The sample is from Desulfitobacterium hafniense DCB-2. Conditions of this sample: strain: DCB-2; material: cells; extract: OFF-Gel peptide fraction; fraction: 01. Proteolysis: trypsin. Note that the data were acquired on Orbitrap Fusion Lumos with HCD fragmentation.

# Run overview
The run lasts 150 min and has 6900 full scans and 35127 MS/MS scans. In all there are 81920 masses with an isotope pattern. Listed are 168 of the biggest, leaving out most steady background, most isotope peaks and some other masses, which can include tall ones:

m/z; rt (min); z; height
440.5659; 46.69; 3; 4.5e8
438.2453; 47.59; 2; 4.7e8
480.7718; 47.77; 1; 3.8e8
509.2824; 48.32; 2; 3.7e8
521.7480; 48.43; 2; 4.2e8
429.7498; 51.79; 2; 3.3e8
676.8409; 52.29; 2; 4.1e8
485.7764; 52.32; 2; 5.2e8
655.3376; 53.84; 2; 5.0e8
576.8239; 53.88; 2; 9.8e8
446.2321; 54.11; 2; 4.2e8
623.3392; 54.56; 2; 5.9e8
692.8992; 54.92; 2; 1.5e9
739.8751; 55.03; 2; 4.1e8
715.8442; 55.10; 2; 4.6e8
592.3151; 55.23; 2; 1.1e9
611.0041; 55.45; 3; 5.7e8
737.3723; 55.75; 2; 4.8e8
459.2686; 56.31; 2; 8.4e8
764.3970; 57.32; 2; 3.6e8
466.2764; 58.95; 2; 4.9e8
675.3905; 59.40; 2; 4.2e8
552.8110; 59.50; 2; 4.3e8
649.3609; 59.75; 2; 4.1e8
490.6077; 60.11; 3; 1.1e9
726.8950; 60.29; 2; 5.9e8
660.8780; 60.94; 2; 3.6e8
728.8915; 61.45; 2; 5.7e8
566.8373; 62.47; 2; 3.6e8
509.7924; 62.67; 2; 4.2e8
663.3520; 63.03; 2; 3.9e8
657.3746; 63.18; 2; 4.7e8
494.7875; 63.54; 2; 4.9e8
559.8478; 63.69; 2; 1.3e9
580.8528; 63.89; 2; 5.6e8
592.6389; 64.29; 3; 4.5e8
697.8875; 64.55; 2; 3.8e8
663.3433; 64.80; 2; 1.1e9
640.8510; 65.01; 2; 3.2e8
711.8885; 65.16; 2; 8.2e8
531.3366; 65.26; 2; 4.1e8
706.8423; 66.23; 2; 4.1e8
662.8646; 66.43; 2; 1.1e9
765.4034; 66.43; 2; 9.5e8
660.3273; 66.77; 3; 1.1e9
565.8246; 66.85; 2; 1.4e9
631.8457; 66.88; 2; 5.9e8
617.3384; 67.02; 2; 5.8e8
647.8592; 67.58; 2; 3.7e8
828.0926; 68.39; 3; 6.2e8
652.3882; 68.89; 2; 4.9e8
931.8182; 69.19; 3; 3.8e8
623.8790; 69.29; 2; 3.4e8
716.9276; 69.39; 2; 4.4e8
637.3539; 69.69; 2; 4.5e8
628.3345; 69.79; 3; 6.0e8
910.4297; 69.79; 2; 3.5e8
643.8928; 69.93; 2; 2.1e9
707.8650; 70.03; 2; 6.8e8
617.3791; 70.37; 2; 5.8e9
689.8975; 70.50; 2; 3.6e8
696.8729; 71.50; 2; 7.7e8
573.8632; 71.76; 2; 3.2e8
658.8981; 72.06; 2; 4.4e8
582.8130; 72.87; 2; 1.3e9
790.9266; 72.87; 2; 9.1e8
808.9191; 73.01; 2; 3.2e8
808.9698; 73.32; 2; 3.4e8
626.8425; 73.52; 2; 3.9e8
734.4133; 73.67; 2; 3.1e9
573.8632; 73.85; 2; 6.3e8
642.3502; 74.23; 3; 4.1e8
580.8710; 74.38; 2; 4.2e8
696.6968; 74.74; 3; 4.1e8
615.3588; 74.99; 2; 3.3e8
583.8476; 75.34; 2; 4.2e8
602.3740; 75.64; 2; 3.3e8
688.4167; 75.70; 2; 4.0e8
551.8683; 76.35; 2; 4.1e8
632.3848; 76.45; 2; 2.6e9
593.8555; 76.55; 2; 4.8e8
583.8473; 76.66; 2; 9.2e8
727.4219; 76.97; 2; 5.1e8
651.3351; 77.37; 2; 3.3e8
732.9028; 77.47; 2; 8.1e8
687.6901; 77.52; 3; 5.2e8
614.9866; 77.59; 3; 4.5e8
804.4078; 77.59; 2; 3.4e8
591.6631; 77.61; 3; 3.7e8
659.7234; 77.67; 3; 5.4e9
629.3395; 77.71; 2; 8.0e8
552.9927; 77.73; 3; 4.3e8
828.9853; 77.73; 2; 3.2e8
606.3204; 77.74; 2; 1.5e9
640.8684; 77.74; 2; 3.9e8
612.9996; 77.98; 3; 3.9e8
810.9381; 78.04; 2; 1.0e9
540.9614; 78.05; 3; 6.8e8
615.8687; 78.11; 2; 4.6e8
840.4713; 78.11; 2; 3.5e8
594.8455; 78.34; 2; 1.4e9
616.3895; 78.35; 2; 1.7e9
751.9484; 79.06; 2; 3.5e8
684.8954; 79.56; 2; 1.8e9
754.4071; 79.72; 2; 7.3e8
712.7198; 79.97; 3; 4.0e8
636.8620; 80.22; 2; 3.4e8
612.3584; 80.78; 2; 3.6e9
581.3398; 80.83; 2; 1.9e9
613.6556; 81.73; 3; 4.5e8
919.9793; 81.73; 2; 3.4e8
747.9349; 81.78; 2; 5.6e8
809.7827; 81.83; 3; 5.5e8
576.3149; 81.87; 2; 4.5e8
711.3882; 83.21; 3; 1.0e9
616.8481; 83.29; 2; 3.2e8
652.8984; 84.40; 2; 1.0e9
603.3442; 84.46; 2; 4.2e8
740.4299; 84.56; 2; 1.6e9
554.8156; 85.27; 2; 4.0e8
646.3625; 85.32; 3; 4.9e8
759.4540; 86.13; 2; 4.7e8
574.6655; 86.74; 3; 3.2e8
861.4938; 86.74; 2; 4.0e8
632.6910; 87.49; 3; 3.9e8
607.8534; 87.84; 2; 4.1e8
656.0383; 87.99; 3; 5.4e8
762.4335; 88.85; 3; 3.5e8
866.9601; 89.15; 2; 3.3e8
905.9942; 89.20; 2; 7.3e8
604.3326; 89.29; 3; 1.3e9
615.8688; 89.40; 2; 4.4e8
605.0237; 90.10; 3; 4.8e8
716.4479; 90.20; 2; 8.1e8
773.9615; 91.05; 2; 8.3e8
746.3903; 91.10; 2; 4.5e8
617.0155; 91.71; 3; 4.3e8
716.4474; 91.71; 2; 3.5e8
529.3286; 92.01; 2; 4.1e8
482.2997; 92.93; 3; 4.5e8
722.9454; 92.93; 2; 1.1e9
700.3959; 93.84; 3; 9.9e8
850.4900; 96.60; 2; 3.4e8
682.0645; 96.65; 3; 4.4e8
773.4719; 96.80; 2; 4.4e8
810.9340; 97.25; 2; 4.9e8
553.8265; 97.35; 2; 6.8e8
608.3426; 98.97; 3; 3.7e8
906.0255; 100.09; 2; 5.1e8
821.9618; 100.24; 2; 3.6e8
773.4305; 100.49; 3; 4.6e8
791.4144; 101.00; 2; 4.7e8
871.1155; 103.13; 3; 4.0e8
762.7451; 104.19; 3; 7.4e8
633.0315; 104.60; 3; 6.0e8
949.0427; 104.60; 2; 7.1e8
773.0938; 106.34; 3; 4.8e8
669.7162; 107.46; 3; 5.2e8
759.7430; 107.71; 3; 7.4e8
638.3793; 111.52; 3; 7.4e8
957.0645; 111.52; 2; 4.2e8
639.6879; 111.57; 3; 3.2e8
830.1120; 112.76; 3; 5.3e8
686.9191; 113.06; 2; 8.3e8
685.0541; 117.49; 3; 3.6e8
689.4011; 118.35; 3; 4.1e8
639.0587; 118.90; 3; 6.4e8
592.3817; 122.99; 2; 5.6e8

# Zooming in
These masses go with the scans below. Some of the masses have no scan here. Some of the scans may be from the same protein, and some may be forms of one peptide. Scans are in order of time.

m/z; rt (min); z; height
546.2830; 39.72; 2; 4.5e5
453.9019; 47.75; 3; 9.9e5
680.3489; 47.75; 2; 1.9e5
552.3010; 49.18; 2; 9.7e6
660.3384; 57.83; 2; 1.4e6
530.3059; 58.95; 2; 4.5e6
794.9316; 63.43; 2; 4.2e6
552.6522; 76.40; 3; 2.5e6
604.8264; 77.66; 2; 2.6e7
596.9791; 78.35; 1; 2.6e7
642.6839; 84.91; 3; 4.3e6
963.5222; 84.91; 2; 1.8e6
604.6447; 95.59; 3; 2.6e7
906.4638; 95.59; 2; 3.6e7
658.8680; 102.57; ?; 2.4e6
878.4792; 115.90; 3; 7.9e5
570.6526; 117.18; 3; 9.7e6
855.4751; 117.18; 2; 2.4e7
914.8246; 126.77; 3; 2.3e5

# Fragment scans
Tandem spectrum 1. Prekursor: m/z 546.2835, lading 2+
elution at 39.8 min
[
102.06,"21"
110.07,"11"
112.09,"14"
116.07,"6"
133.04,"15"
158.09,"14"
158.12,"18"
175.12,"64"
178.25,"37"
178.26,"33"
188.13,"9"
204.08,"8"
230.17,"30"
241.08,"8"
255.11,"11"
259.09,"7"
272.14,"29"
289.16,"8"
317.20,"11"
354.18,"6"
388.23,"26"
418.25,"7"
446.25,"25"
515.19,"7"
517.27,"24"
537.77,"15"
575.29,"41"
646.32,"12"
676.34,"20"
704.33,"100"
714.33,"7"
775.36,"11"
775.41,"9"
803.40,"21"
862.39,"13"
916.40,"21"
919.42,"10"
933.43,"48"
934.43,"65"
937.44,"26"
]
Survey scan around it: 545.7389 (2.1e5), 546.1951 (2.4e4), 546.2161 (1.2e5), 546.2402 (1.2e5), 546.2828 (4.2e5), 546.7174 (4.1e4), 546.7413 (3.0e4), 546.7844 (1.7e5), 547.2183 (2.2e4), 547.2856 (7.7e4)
Peptide matches:
1) (tmt)-SEEEVNR: firm, 99%
Peaks accounted for:
- 175.12: y1
- 289.16: y2
- 388.23: y3
- 517.27: y4
- 646.32: y5
- 775.36: y6
- 317.20: b1
- 446.25: b2
- 575.29: b3
- 704.33: b4
- 803.40: b5
- 158.09: y1-NH3
- 272.14: y2-NH3
- 418.25: a2
- 676.34: a4
- 775.41: a5
- 537.77: prec-NH3²⁺
- 241.08: internal EE-H2O
- 259.09: internal EE
- 102.06: immonium E
- 112.09: immonium R-NH3
- 230.17: intact tag

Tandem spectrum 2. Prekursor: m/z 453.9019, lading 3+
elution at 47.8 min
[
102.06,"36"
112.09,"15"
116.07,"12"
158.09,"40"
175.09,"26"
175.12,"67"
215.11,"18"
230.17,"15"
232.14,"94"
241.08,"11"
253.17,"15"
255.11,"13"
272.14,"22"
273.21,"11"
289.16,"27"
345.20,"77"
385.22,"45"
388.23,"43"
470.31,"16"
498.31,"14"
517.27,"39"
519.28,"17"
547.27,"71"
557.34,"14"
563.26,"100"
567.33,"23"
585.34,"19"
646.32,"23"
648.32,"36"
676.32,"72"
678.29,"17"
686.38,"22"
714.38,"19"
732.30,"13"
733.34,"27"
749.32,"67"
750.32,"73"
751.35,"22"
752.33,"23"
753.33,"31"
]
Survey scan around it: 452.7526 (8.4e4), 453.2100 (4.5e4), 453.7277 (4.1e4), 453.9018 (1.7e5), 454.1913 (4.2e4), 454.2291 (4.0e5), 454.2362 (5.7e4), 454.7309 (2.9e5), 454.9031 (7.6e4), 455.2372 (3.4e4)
Relative to scan 1, the neutral mass is about 268.13 Da heavier. Recurring here: scan 1's y1, y2, y3, y4 and y5. Shifted by that mass: that scan's b1 to 585.34 (b5 here), b2 to 714.38 (b6 here).
Peptide matches:
1) IRDLSEEEVNR: firm, 99%
Peaks accounted for:
- 175.12: y1
- 289.16: y2
- 388.23: y3
- 517.27: y4
- 646.32: y5
- 385.22: b3
- 498.31: b4
- 585.34: b5
- 714.38: b6
- 158.09: y1-NH3
- 272.14: y2-NH3
- 253.17: b2-NH3
- 567.33: b5-H2O
- 470.31: a4
- 557.34: a5
- 686.38: a6
- 102.06: immonium E
- 112.09: immonium R-NH3

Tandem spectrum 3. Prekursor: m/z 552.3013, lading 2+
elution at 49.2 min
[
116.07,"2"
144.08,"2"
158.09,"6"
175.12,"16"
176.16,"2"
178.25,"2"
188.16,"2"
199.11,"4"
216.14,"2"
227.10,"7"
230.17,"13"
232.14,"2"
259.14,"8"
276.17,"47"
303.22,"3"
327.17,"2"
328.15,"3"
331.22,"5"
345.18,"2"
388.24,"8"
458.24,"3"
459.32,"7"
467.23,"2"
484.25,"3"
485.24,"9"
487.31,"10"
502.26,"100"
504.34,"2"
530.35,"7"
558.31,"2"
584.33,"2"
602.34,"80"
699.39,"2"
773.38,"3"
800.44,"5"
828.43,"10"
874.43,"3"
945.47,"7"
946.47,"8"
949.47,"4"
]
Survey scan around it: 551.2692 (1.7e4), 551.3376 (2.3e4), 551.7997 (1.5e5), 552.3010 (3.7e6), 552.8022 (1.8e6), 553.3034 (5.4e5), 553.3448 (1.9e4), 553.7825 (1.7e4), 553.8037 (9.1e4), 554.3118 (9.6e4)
Peptide matches:
1) (tmt)-TGVN(deam)PETR: firm, 99%
Peaks accounted for:
- 175.12: y1
- 276.17: y2
- 502.26: y4
- 773.38: y7
- 331.22: b1
- 388.24: b2
- 487.31: b3
- 602.34: b4
- 699.39: b5
- 828.43: b6
- 158.09: y1-NH3
- 259.14: y2-NH3
- 484.25: y4-H2O
- 485.24: y4-NH3
- 584.33: b4-H2O
- 303.22: a1
- 459.32: a3
- 800.44: a6
- 199.11: internal PE-CO
- 227.10: internal PE
- 328.15: internal PET
- 230.17: intact tag

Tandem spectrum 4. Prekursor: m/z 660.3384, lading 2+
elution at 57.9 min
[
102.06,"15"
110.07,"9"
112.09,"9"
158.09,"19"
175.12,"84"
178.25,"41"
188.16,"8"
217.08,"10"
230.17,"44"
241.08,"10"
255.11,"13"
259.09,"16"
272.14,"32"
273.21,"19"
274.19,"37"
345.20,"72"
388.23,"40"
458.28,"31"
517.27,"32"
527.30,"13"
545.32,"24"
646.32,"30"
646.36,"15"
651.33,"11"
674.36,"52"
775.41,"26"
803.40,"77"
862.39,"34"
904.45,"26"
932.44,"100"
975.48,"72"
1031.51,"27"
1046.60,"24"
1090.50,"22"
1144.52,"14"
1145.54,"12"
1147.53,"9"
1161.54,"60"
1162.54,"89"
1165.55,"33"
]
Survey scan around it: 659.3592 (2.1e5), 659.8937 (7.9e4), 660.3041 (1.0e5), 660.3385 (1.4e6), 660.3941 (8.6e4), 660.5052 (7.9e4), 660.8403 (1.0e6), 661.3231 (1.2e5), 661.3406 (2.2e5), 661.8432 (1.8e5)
Against scan 2, this peptide measures about 40.02 Da lighter. Shared peaks include that scan's y1, y3, y4 and y5. Moved by the same mass: that scan's b3 to 345.20 (b1 here), b4 to 458.28 (b2 here), b5 to 545.32 (b3 here), b6 to 674.36 (b4 here).
Peptide matches:
1) (tmt)-DLSEEEVNR: firm, 99%
Peaks accounted for:
- 175.12: y1
- 388.23: y3
- 517.27: y4
- 646.32: y5
- 862.39: y7
- 975.48: y8
- 345.20: b1
- 458.28: b2
- 545.32: b3
- 674.36: b4
- 803.40: b5
- 932.44: b6
- 1031.51: b7
- 158.09: y1-NH3
- 272.14: y2-NH3
- 527.30: b3-H2O
- 646.36: a4
- 775.41: a5
- 904.45: a6
- 651.33: prec-H2O²⁺
- 217.08: internal SE
- 241.08: internal EE-H2O
- 259.09: internal EE
- 102.06: immonium E
- 112.09: immonium R-NH3
- 230.17: intact tag

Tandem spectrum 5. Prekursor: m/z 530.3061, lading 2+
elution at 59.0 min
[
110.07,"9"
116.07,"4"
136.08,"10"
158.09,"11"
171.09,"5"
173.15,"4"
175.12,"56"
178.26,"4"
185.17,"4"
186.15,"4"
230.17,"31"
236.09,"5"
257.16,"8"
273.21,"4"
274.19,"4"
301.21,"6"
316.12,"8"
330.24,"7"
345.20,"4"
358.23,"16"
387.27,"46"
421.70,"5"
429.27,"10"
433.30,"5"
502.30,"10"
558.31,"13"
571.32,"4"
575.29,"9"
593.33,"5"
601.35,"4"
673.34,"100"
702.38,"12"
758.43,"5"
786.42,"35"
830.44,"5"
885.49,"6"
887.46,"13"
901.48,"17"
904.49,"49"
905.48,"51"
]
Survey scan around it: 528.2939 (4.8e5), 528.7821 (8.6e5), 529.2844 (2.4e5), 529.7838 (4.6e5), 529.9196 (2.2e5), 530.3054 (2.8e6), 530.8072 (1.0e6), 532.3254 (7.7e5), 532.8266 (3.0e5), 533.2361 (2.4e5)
Peptide matches:
1) (tmt)-QAEDLVR: firm, 99%
Peaks accounted for:
- 175.12: y1
- 274.19: y2
- 387.27: y3
- 502.30: y4
- 702.38: y6
- 358.23: b1
- 429.27: b2
- 558.31: b3
- 673.34: b4
- 786.42: b5
- 885.49: b6
- 158.09: y1-NH3
- 257.16: y2-NH3
- 330.24: a1
- 758.43: a5
- 316.12: internal AED
- 230.17: intact tag

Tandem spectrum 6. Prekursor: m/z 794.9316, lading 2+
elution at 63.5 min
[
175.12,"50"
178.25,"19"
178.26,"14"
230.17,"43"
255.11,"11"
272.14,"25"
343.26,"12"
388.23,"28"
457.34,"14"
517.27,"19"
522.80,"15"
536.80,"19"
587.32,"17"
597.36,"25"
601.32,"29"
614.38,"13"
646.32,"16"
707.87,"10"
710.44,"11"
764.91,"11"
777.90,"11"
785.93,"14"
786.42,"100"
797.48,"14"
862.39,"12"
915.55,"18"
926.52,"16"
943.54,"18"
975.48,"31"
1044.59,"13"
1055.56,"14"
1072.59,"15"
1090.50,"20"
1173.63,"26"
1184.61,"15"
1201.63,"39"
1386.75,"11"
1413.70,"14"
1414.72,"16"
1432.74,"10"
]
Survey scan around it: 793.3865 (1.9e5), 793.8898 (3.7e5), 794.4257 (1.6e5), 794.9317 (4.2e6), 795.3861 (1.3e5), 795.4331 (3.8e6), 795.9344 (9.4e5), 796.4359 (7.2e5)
Against scan 2, the neutral mass is about 229.16 Da heavier. Shared peaks include scan 2's y1, y3, y4 and y5. Moved by the same mass: that scan's b3 to 614.38, b6 to 943.54.
Peptide matches:
1) (tmt)-IRDLSEEEVNR: firm, 99%
Peaks accounted for:
- 175.12: y1
- 388.23: y3
- 517.27: y4
- 646.32: y5
- 862.39: y7
- 975.48: y8
- 1090.50: y9
- 343.26: b1
- 614.38: b3
- 943.54: b6
- 1072.59: b7
- 536.80: b7²⁺
- 1201.63: b8
- 601.32: b8²⁺
- 707.87: b10²⁺
- 272.14: y2-NH3
- 597.36: b3-NH3
- 710.44: b4-NH3
- 797.48: b5-NH3
- 926.52: b6-NH3
- 1055.56: b7-NH3
- 1184.61: b8-NH3
- 915.55: a6
- 1044.59: a7
- 1173.63: a8
- 785.93: prec-H2O²⁺
- 786.42: prec-NH3²⁺
- 230.17: intact tag

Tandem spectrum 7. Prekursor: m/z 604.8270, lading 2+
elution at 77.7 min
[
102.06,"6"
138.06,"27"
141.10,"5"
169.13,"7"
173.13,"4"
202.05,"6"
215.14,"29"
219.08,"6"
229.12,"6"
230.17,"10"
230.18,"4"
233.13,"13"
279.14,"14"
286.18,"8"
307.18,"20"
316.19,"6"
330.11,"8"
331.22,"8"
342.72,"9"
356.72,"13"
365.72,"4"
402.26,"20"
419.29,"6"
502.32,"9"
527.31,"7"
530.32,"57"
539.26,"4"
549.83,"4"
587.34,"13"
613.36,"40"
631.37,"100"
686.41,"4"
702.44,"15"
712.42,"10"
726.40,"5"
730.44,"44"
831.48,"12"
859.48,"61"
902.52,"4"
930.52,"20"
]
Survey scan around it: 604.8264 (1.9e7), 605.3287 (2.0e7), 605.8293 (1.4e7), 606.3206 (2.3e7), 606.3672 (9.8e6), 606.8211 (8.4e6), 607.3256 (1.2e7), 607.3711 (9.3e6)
Peptide matches:
1) (tmt)-TAQTVEAM(ox)I: firm, 99%
Peaks accounted for:
- 279.14: y2
- 331.22: b1
- 402.26: b2
- 530.32: b3
- 631.37: b4
- 730.44: b5
- 859.48: b6
- 930.52: b7
- 215.14: y2-CH4SO
- 286.18: y3-CH4SO
- 613.36: b4-H2O
- 712.42: b5-H2O
- 502.32: a3
- 702.44: a5
- 831.48: a6
- 902.52: a7
- 219.08: internal AM(ox)
- 229.12: internal VE
- 102.06: immonium E
- 230.17: intact tag

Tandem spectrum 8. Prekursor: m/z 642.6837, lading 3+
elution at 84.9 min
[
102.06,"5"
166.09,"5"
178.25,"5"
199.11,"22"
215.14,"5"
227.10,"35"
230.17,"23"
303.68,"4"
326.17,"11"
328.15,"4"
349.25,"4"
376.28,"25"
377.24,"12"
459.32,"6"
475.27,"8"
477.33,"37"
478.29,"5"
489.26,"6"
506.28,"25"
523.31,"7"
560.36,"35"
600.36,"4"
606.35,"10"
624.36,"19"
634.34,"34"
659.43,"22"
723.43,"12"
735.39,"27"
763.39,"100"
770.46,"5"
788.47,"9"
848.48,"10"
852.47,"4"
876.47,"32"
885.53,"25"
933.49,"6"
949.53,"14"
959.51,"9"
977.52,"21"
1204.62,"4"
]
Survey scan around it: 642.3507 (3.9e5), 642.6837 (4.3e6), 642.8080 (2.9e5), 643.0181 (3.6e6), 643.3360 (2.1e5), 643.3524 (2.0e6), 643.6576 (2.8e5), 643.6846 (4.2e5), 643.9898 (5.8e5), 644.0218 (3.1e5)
Peptide matches:
1) (tmt)-FEQEITPEVM(ox)TK(tmt): firm, 99%
Peaks accounted for:
- 376.28: y1
- 477.33: y2
- 624.36: y3
- 723.43: y4
- 852.47: y5
- 949.53: y6
- 475.27: y6²⁺
- 377.24: b1
- 506.28: b2
- 634.34: b3
- 763.39: b4
- 876.47: b5
- 977.52: b6
- 459.32: y2-H2O
- 560.36: y3-CH4SO
- 303.68: y3-H2O²⁺
- 659.43: y4-CH4SO
- 788.47: y5-CH4SO
- 885.53: y6-CH4SO
- 959.51: b6-H2O
- 349.25: a1
- 478.29: a2
- 606.35: a3
- 735.39: a4
- 848.48: a5
- 199.11: internal TP
- 215.14: internal IT
- 227.10: internal PE
- 326.17: internal PEV
- 328.15: internal TPE
- 102.06: immonium E
- 230.17: intact tag

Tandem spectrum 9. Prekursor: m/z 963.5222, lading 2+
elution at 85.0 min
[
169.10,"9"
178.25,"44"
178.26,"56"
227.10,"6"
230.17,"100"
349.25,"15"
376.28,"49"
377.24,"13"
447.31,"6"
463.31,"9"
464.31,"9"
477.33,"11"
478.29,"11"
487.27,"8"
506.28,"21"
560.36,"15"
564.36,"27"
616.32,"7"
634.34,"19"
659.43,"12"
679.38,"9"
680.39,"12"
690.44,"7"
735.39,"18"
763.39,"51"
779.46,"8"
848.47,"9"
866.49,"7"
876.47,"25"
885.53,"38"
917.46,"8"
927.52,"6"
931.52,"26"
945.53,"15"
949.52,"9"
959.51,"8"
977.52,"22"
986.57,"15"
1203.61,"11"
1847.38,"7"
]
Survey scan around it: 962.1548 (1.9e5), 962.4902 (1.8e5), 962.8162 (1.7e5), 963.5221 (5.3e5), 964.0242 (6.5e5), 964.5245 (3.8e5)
Same neutral mass as scan 8, in a different charge state and at about the same time. The peaks in common include scan 8's b2, b3, b4, b5, b6, y1, y2 and y6.
Peptide matches:
1) (tmt)-FEQEITPEVM(ox)TK(tmt): firm, 99%
Peaks accounted for:
- 376.28: y1
- 477.33: y2
- 949.52: y6
- 377.24: b1
- 506.28: b2
- 634.34: b3
- 763.39: b4
- 876.47: b5
- 977.52: b6
- 1203.61: b8
- 560.36: y3-CH4SO
- 659.43: y4-CH4SO
- 885.53: y6-CH4SO
- 931.52: y6-H2O
- 986.57: y7-CH4SO
- 959.51: b6-H2O
- 349.25: a1
- 478.29: a2
- 735.39: a4
- 848.47: a5
- 230.17: intact tag

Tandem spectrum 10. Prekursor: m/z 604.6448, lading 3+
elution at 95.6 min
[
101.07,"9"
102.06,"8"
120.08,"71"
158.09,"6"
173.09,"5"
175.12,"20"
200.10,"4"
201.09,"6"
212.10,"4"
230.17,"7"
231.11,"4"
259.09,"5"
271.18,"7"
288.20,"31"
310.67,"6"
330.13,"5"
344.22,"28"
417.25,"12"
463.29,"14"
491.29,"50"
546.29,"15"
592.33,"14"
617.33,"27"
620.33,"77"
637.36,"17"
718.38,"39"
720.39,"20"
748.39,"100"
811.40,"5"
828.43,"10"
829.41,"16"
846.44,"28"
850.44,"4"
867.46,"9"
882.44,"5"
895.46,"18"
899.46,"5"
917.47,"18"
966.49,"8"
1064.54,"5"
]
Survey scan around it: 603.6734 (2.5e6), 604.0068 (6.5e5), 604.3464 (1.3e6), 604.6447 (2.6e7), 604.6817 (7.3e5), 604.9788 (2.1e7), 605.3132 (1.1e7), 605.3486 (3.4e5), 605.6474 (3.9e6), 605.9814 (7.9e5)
Peptide matches:
1) (tmt)-NFEQFAQTAEEIR: firm, 99%
Peaks accounted for:
- 175.12: y1
- 288.20: y2
- 417.25: y3
- 546.29: y4
- 617.33: y5
- 718.38: y6
- 846.44: y7
- 917.47: y8
- 1064.54: y9
- 344.22: b1
- 491.29: b2
- 620.33: b3
- 748.39: b4
- 895.46: b5
- 966.49: b6
- 158.09: y1-NH3
- 271.18: y2-NH3
- 828.43: y7-H2O
- 829.41: y7-NH3
- 899.46: y8-H2O
- 463.29: a2
- 592.33: a3
- 720.39: a4
- 867.46: a5
- 173.09: internal TA
- 200.10: internal AQ
- 201.09: internal AE
- 259.09: internal EE
- 330.13: internal AEE
- 101.07: immonium Q
- 102.06: immonium E
- 120.08: immonium F
- 230.17: intact tag

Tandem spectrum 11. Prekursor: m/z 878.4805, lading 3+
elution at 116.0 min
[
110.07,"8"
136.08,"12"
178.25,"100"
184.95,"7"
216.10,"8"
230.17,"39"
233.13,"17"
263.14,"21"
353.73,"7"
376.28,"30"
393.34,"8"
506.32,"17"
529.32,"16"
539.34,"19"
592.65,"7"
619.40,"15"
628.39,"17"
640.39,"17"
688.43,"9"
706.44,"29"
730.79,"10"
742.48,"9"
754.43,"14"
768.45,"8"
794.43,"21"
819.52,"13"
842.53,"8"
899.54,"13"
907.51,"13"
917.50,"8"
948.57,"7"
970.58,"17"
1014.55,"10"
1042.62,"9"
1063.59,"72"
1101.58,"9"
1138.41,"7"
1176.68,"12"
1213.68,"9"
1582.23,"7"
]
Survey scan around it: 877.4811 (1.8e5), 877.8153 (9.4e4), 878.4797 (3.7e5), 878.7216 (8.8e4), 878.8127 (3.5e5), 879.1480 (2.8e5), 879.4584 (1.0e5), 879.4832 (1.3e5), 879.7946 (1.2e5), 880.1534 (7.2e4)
Peptide matches:
1) (tmt)-YILSLEDIQVESPYNTYK(tmt): firm, 99%
Peaks accounted for:
- 376.28: y1
- 539.34: y2
- 640.39: y3
- 754.43: y4
- 917.50: y5
- 1014.55: y6
- 1101.58: y7
- 506.32: b2
- 619.40: b3
- 706.44: b4
- 819.52: b5
- 948.57: b6
- 1063.59: b7
- 1176.68: b8
- 688.43: b4-H2O
- 216.10: internal NT
- 136.08: immonium Y
- 230.17: intact tag

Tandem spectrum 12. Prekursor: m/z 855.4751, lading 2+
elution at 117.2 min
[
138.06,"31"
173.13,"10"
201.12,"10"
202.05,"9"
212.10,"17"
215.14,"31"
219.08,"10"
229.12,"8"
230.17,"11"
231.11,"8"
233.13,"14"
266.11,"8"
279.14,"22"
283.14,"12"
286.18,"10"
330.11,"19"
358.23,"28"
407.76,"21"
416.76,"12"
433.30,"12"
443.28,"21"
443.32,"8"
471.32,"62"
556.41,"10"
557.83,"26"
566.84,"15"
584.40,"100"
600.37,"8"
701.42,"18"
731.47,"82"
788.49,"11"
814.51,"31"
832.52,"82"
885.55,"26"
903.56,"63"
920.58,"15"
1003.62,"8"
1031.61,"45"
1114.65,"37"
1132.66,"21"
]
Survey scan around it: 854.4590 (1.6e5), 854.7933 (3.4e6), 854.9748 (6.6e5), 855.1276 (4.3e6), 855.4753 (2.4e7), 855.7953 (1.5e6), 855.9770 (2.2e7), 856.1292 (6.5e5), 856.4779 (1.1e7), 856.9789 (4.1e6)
Relative to scan 7, this peptide measures about 501.30 Da heavier. Recurring here: scan 7's y2. Shifted by that mass: that scan's b1 to 832.52 (b5 here), b2 to 903.56 (b6 here), b3 to 1031.61 (b7 here), b4 to 1132.66 (b8 here).
Peptide matches:
1) (tmt)-QLIFTAQTVEAM(ox)I: firm, 99%
Peaks accounted for:
- 279.14: y2
- 358.23: b1
- 471.32: b2
- 584.40: b3
- 731.47: b4
- 832.52: b5
- 903.56: b6
- 1031.61: b7
- 1132.66: b8
- 215.14: y2-CH4SO
- 286.18: y3-CH4SO
- 814.51: b5-H2O
- 885.55: b6-H2O
- 1114.65: b8-H2O
- 443.32: a2
- 556.41: a3
- 1003.62: a7
- 173.13: internal TV-CO
- 201.12: internal TV
- 219.08: internal AM(ox)
- 229.12: internal VE
- 230.17: intact tag

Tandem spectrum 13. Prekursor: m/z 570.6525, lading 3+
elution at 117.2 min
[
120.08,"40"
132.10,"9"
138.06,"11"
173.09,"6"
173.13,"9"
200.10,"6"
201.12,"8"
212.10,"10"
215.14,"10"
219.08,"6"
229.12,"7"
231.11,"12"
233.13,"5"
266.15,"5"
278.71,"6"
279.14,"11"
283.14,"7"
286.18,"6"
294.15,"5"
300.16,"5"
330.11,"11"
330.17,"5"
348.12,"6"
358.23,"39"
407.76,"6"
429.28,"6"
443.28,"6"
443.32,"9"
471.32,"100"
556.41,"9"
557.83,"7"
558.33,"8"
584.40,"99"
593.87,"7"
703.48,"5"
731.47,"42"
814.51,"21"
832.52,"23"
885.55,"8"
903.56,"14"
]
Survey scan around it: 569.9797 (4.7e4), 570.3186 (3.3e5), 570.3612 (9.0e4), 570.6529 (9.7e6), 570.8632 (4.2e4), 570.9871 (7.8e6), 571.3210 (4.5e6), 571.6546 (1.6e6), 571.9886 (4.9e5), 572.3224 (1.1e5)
The same neutral mass as scan 12, at another charge and at about the same time. Recurring here: scan 12's b1, b2, b3, b4, b5, b6 and y2.
Peptide matches:
1) (tmt)-QLIFTAQTVEAM(ox)I: firm, 99%
Peaks accounted for:
- 132.10: y1
- 279.14: y2
- 358.23: b1
- 471.32: b2
- 584.40: b3
- 731.47: b4
- 832.52: b5
- 903.56: b6
- 215.14: y2-CH4SO
- 286.18: y3-CH4SO
- 814.51: b5-H2O
- 885.55: b6-H2O
- 443.32: a2
- 556.41: a3
- 703.48: a4
- 173.09: internal TA
- 173.13: internal TV-CO
- 200.10: internal AQ
- 201.12: internal TV
- 219.08: internal AM(ox)
- 229.12: internal VE
- 300.16: internal VEA
- 330.11: internal EAM(ox)-H2O
- 330.17: internal TVE
- 348.12: internal EAM(ox)
- 120.08: immonium F

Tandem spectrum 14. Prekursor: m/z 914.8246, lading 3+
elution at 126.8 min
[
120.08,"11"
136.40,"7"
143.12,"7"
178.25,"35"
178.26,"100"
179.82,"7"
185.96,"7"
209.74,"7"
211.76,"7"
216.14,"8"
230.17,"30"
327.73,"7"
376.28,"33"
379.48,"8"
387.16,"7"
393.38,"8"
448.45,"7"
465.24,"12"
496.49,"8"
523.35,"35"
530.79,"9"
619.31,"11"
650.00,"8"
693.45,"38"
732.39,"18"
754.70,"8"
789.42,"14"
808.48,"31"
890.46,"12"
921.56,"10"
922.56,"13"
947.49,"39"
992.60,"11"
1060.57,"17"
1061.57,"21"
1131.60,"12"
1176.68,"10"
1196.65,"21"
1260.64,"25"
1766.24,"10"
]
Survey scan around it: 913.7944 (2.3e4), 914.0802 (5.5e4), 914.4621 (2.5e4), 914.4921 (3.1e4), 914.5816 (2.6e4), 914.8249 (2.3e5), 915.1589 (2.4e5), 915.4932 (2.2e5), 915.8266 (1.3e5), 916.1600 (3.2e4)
Peptide matches:
1) (tmt)-QM(ox)NLGTGIAEIEM(ox)TAIDGLFK(tmt): firm, 99%
Peaks accounted for:
- 376.28: y1
- 523.35: y2
- 693.45: y4
- 808.48: y5
- 921.56: y6
- 992.60: y7
- 619.31: b3
- 732.39: b4
- 789.42: b5
- 890.46: b6
- 947.49: b7
- 1060.57: b8
- 1131.60: b9
- 1260.64: b10
- 1176.68: y9-CH4SO
- 1196.65: b10-CH4SO
- 120.08: immonium F
- 230.17: intact tag
- 1061.57: b8+i

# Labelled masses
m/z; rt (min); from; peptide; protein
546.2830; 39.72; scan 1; (tmt)-SEEEVNR; rpsM
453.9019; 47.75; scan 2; IRDLSEEEVNR; rpsM
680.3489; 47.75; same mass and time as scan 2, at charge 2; IRDLSEEEVNR; rpsM
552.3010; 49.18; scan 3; (tmt)-TGVN(deam)PETR; rpsM
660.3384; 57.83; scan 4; (tmt)-DLSEEEVNR; rpsM
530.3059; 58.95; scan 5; (tmt)-QAEDLVR; Stage IV sporulation protein A (B8G2P6)
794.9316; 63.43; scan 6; (tmt)-IRDLSEEEVNR; rpsM
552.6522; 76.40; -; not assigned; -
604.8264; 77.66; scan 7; (tmt)-TAQTVEAM(ox)I; Pyridoxamine 5'-phosphate oxidase-related FMN-binding (B8FXX7)
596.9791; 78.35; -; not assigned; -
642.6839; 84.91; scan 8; (tmt)-FEQEITPEVM(ox)TK(tmt); mltG
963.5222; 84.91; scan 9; (tmt)-FEQEITPEVM(ox)TK(tmt); mltG
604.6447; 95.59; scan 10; (tmt)-NFEQFAQTAEEIR; pckA
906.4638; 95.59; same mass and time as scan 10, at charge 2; (tmt)-NFEQFAQTAEEIR; pckA
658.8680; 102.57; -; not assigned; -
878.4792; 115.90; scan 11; (tmt)-YILSLEDIQVESPYNTYK(tmt); mltG
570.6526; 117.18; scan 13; (tmt)-QLIFTAQTVEAM(ox)I; Pyridoxamine 5'-phosphate oxidase-related FMN-binding (B8FXX7)
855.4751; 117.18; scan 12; (tmt)-QLIFTAQTVEAM(ox)I; Pyridoxamine 5'-phosphate oxidase-related FMN-binding (B8FXX7)
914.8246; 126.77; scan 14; (tmt)-QM(ox)NLGTGIAEIEM(ox)TAIDGLFK(tmt); Stage IV sporulation protein A (B8G2P6)

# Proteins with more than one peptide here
- Scans 1, 2, 3, 4 and 6: 4 peptides of Small ribosomal subunit protein uS13 (rpsM, B8G1Z1). These scans cover residues 37-55 of its 123 residues.
- Scans 5 and 14: 2 peptides of Stage IV sporulation protein A (Dhaf_3378, B8G2P6). These scans cover residues 301-321 and 422-428 of its 494 residues.
- Scans 7, 12 and 13: 2 peptides of Pyridoxamine 5'-phosphate oxidase-related FMN-binding (Dhaf_0013, B8FXX7). These scans cover residues 89-101 of its 101 residues.
- Scans 8, 9 and 11: 2 peptides of Endolytic murein transglycosylase (mltG, B8FQB6). These scans cover residues 196-207 and 267-284 of its 341 residues.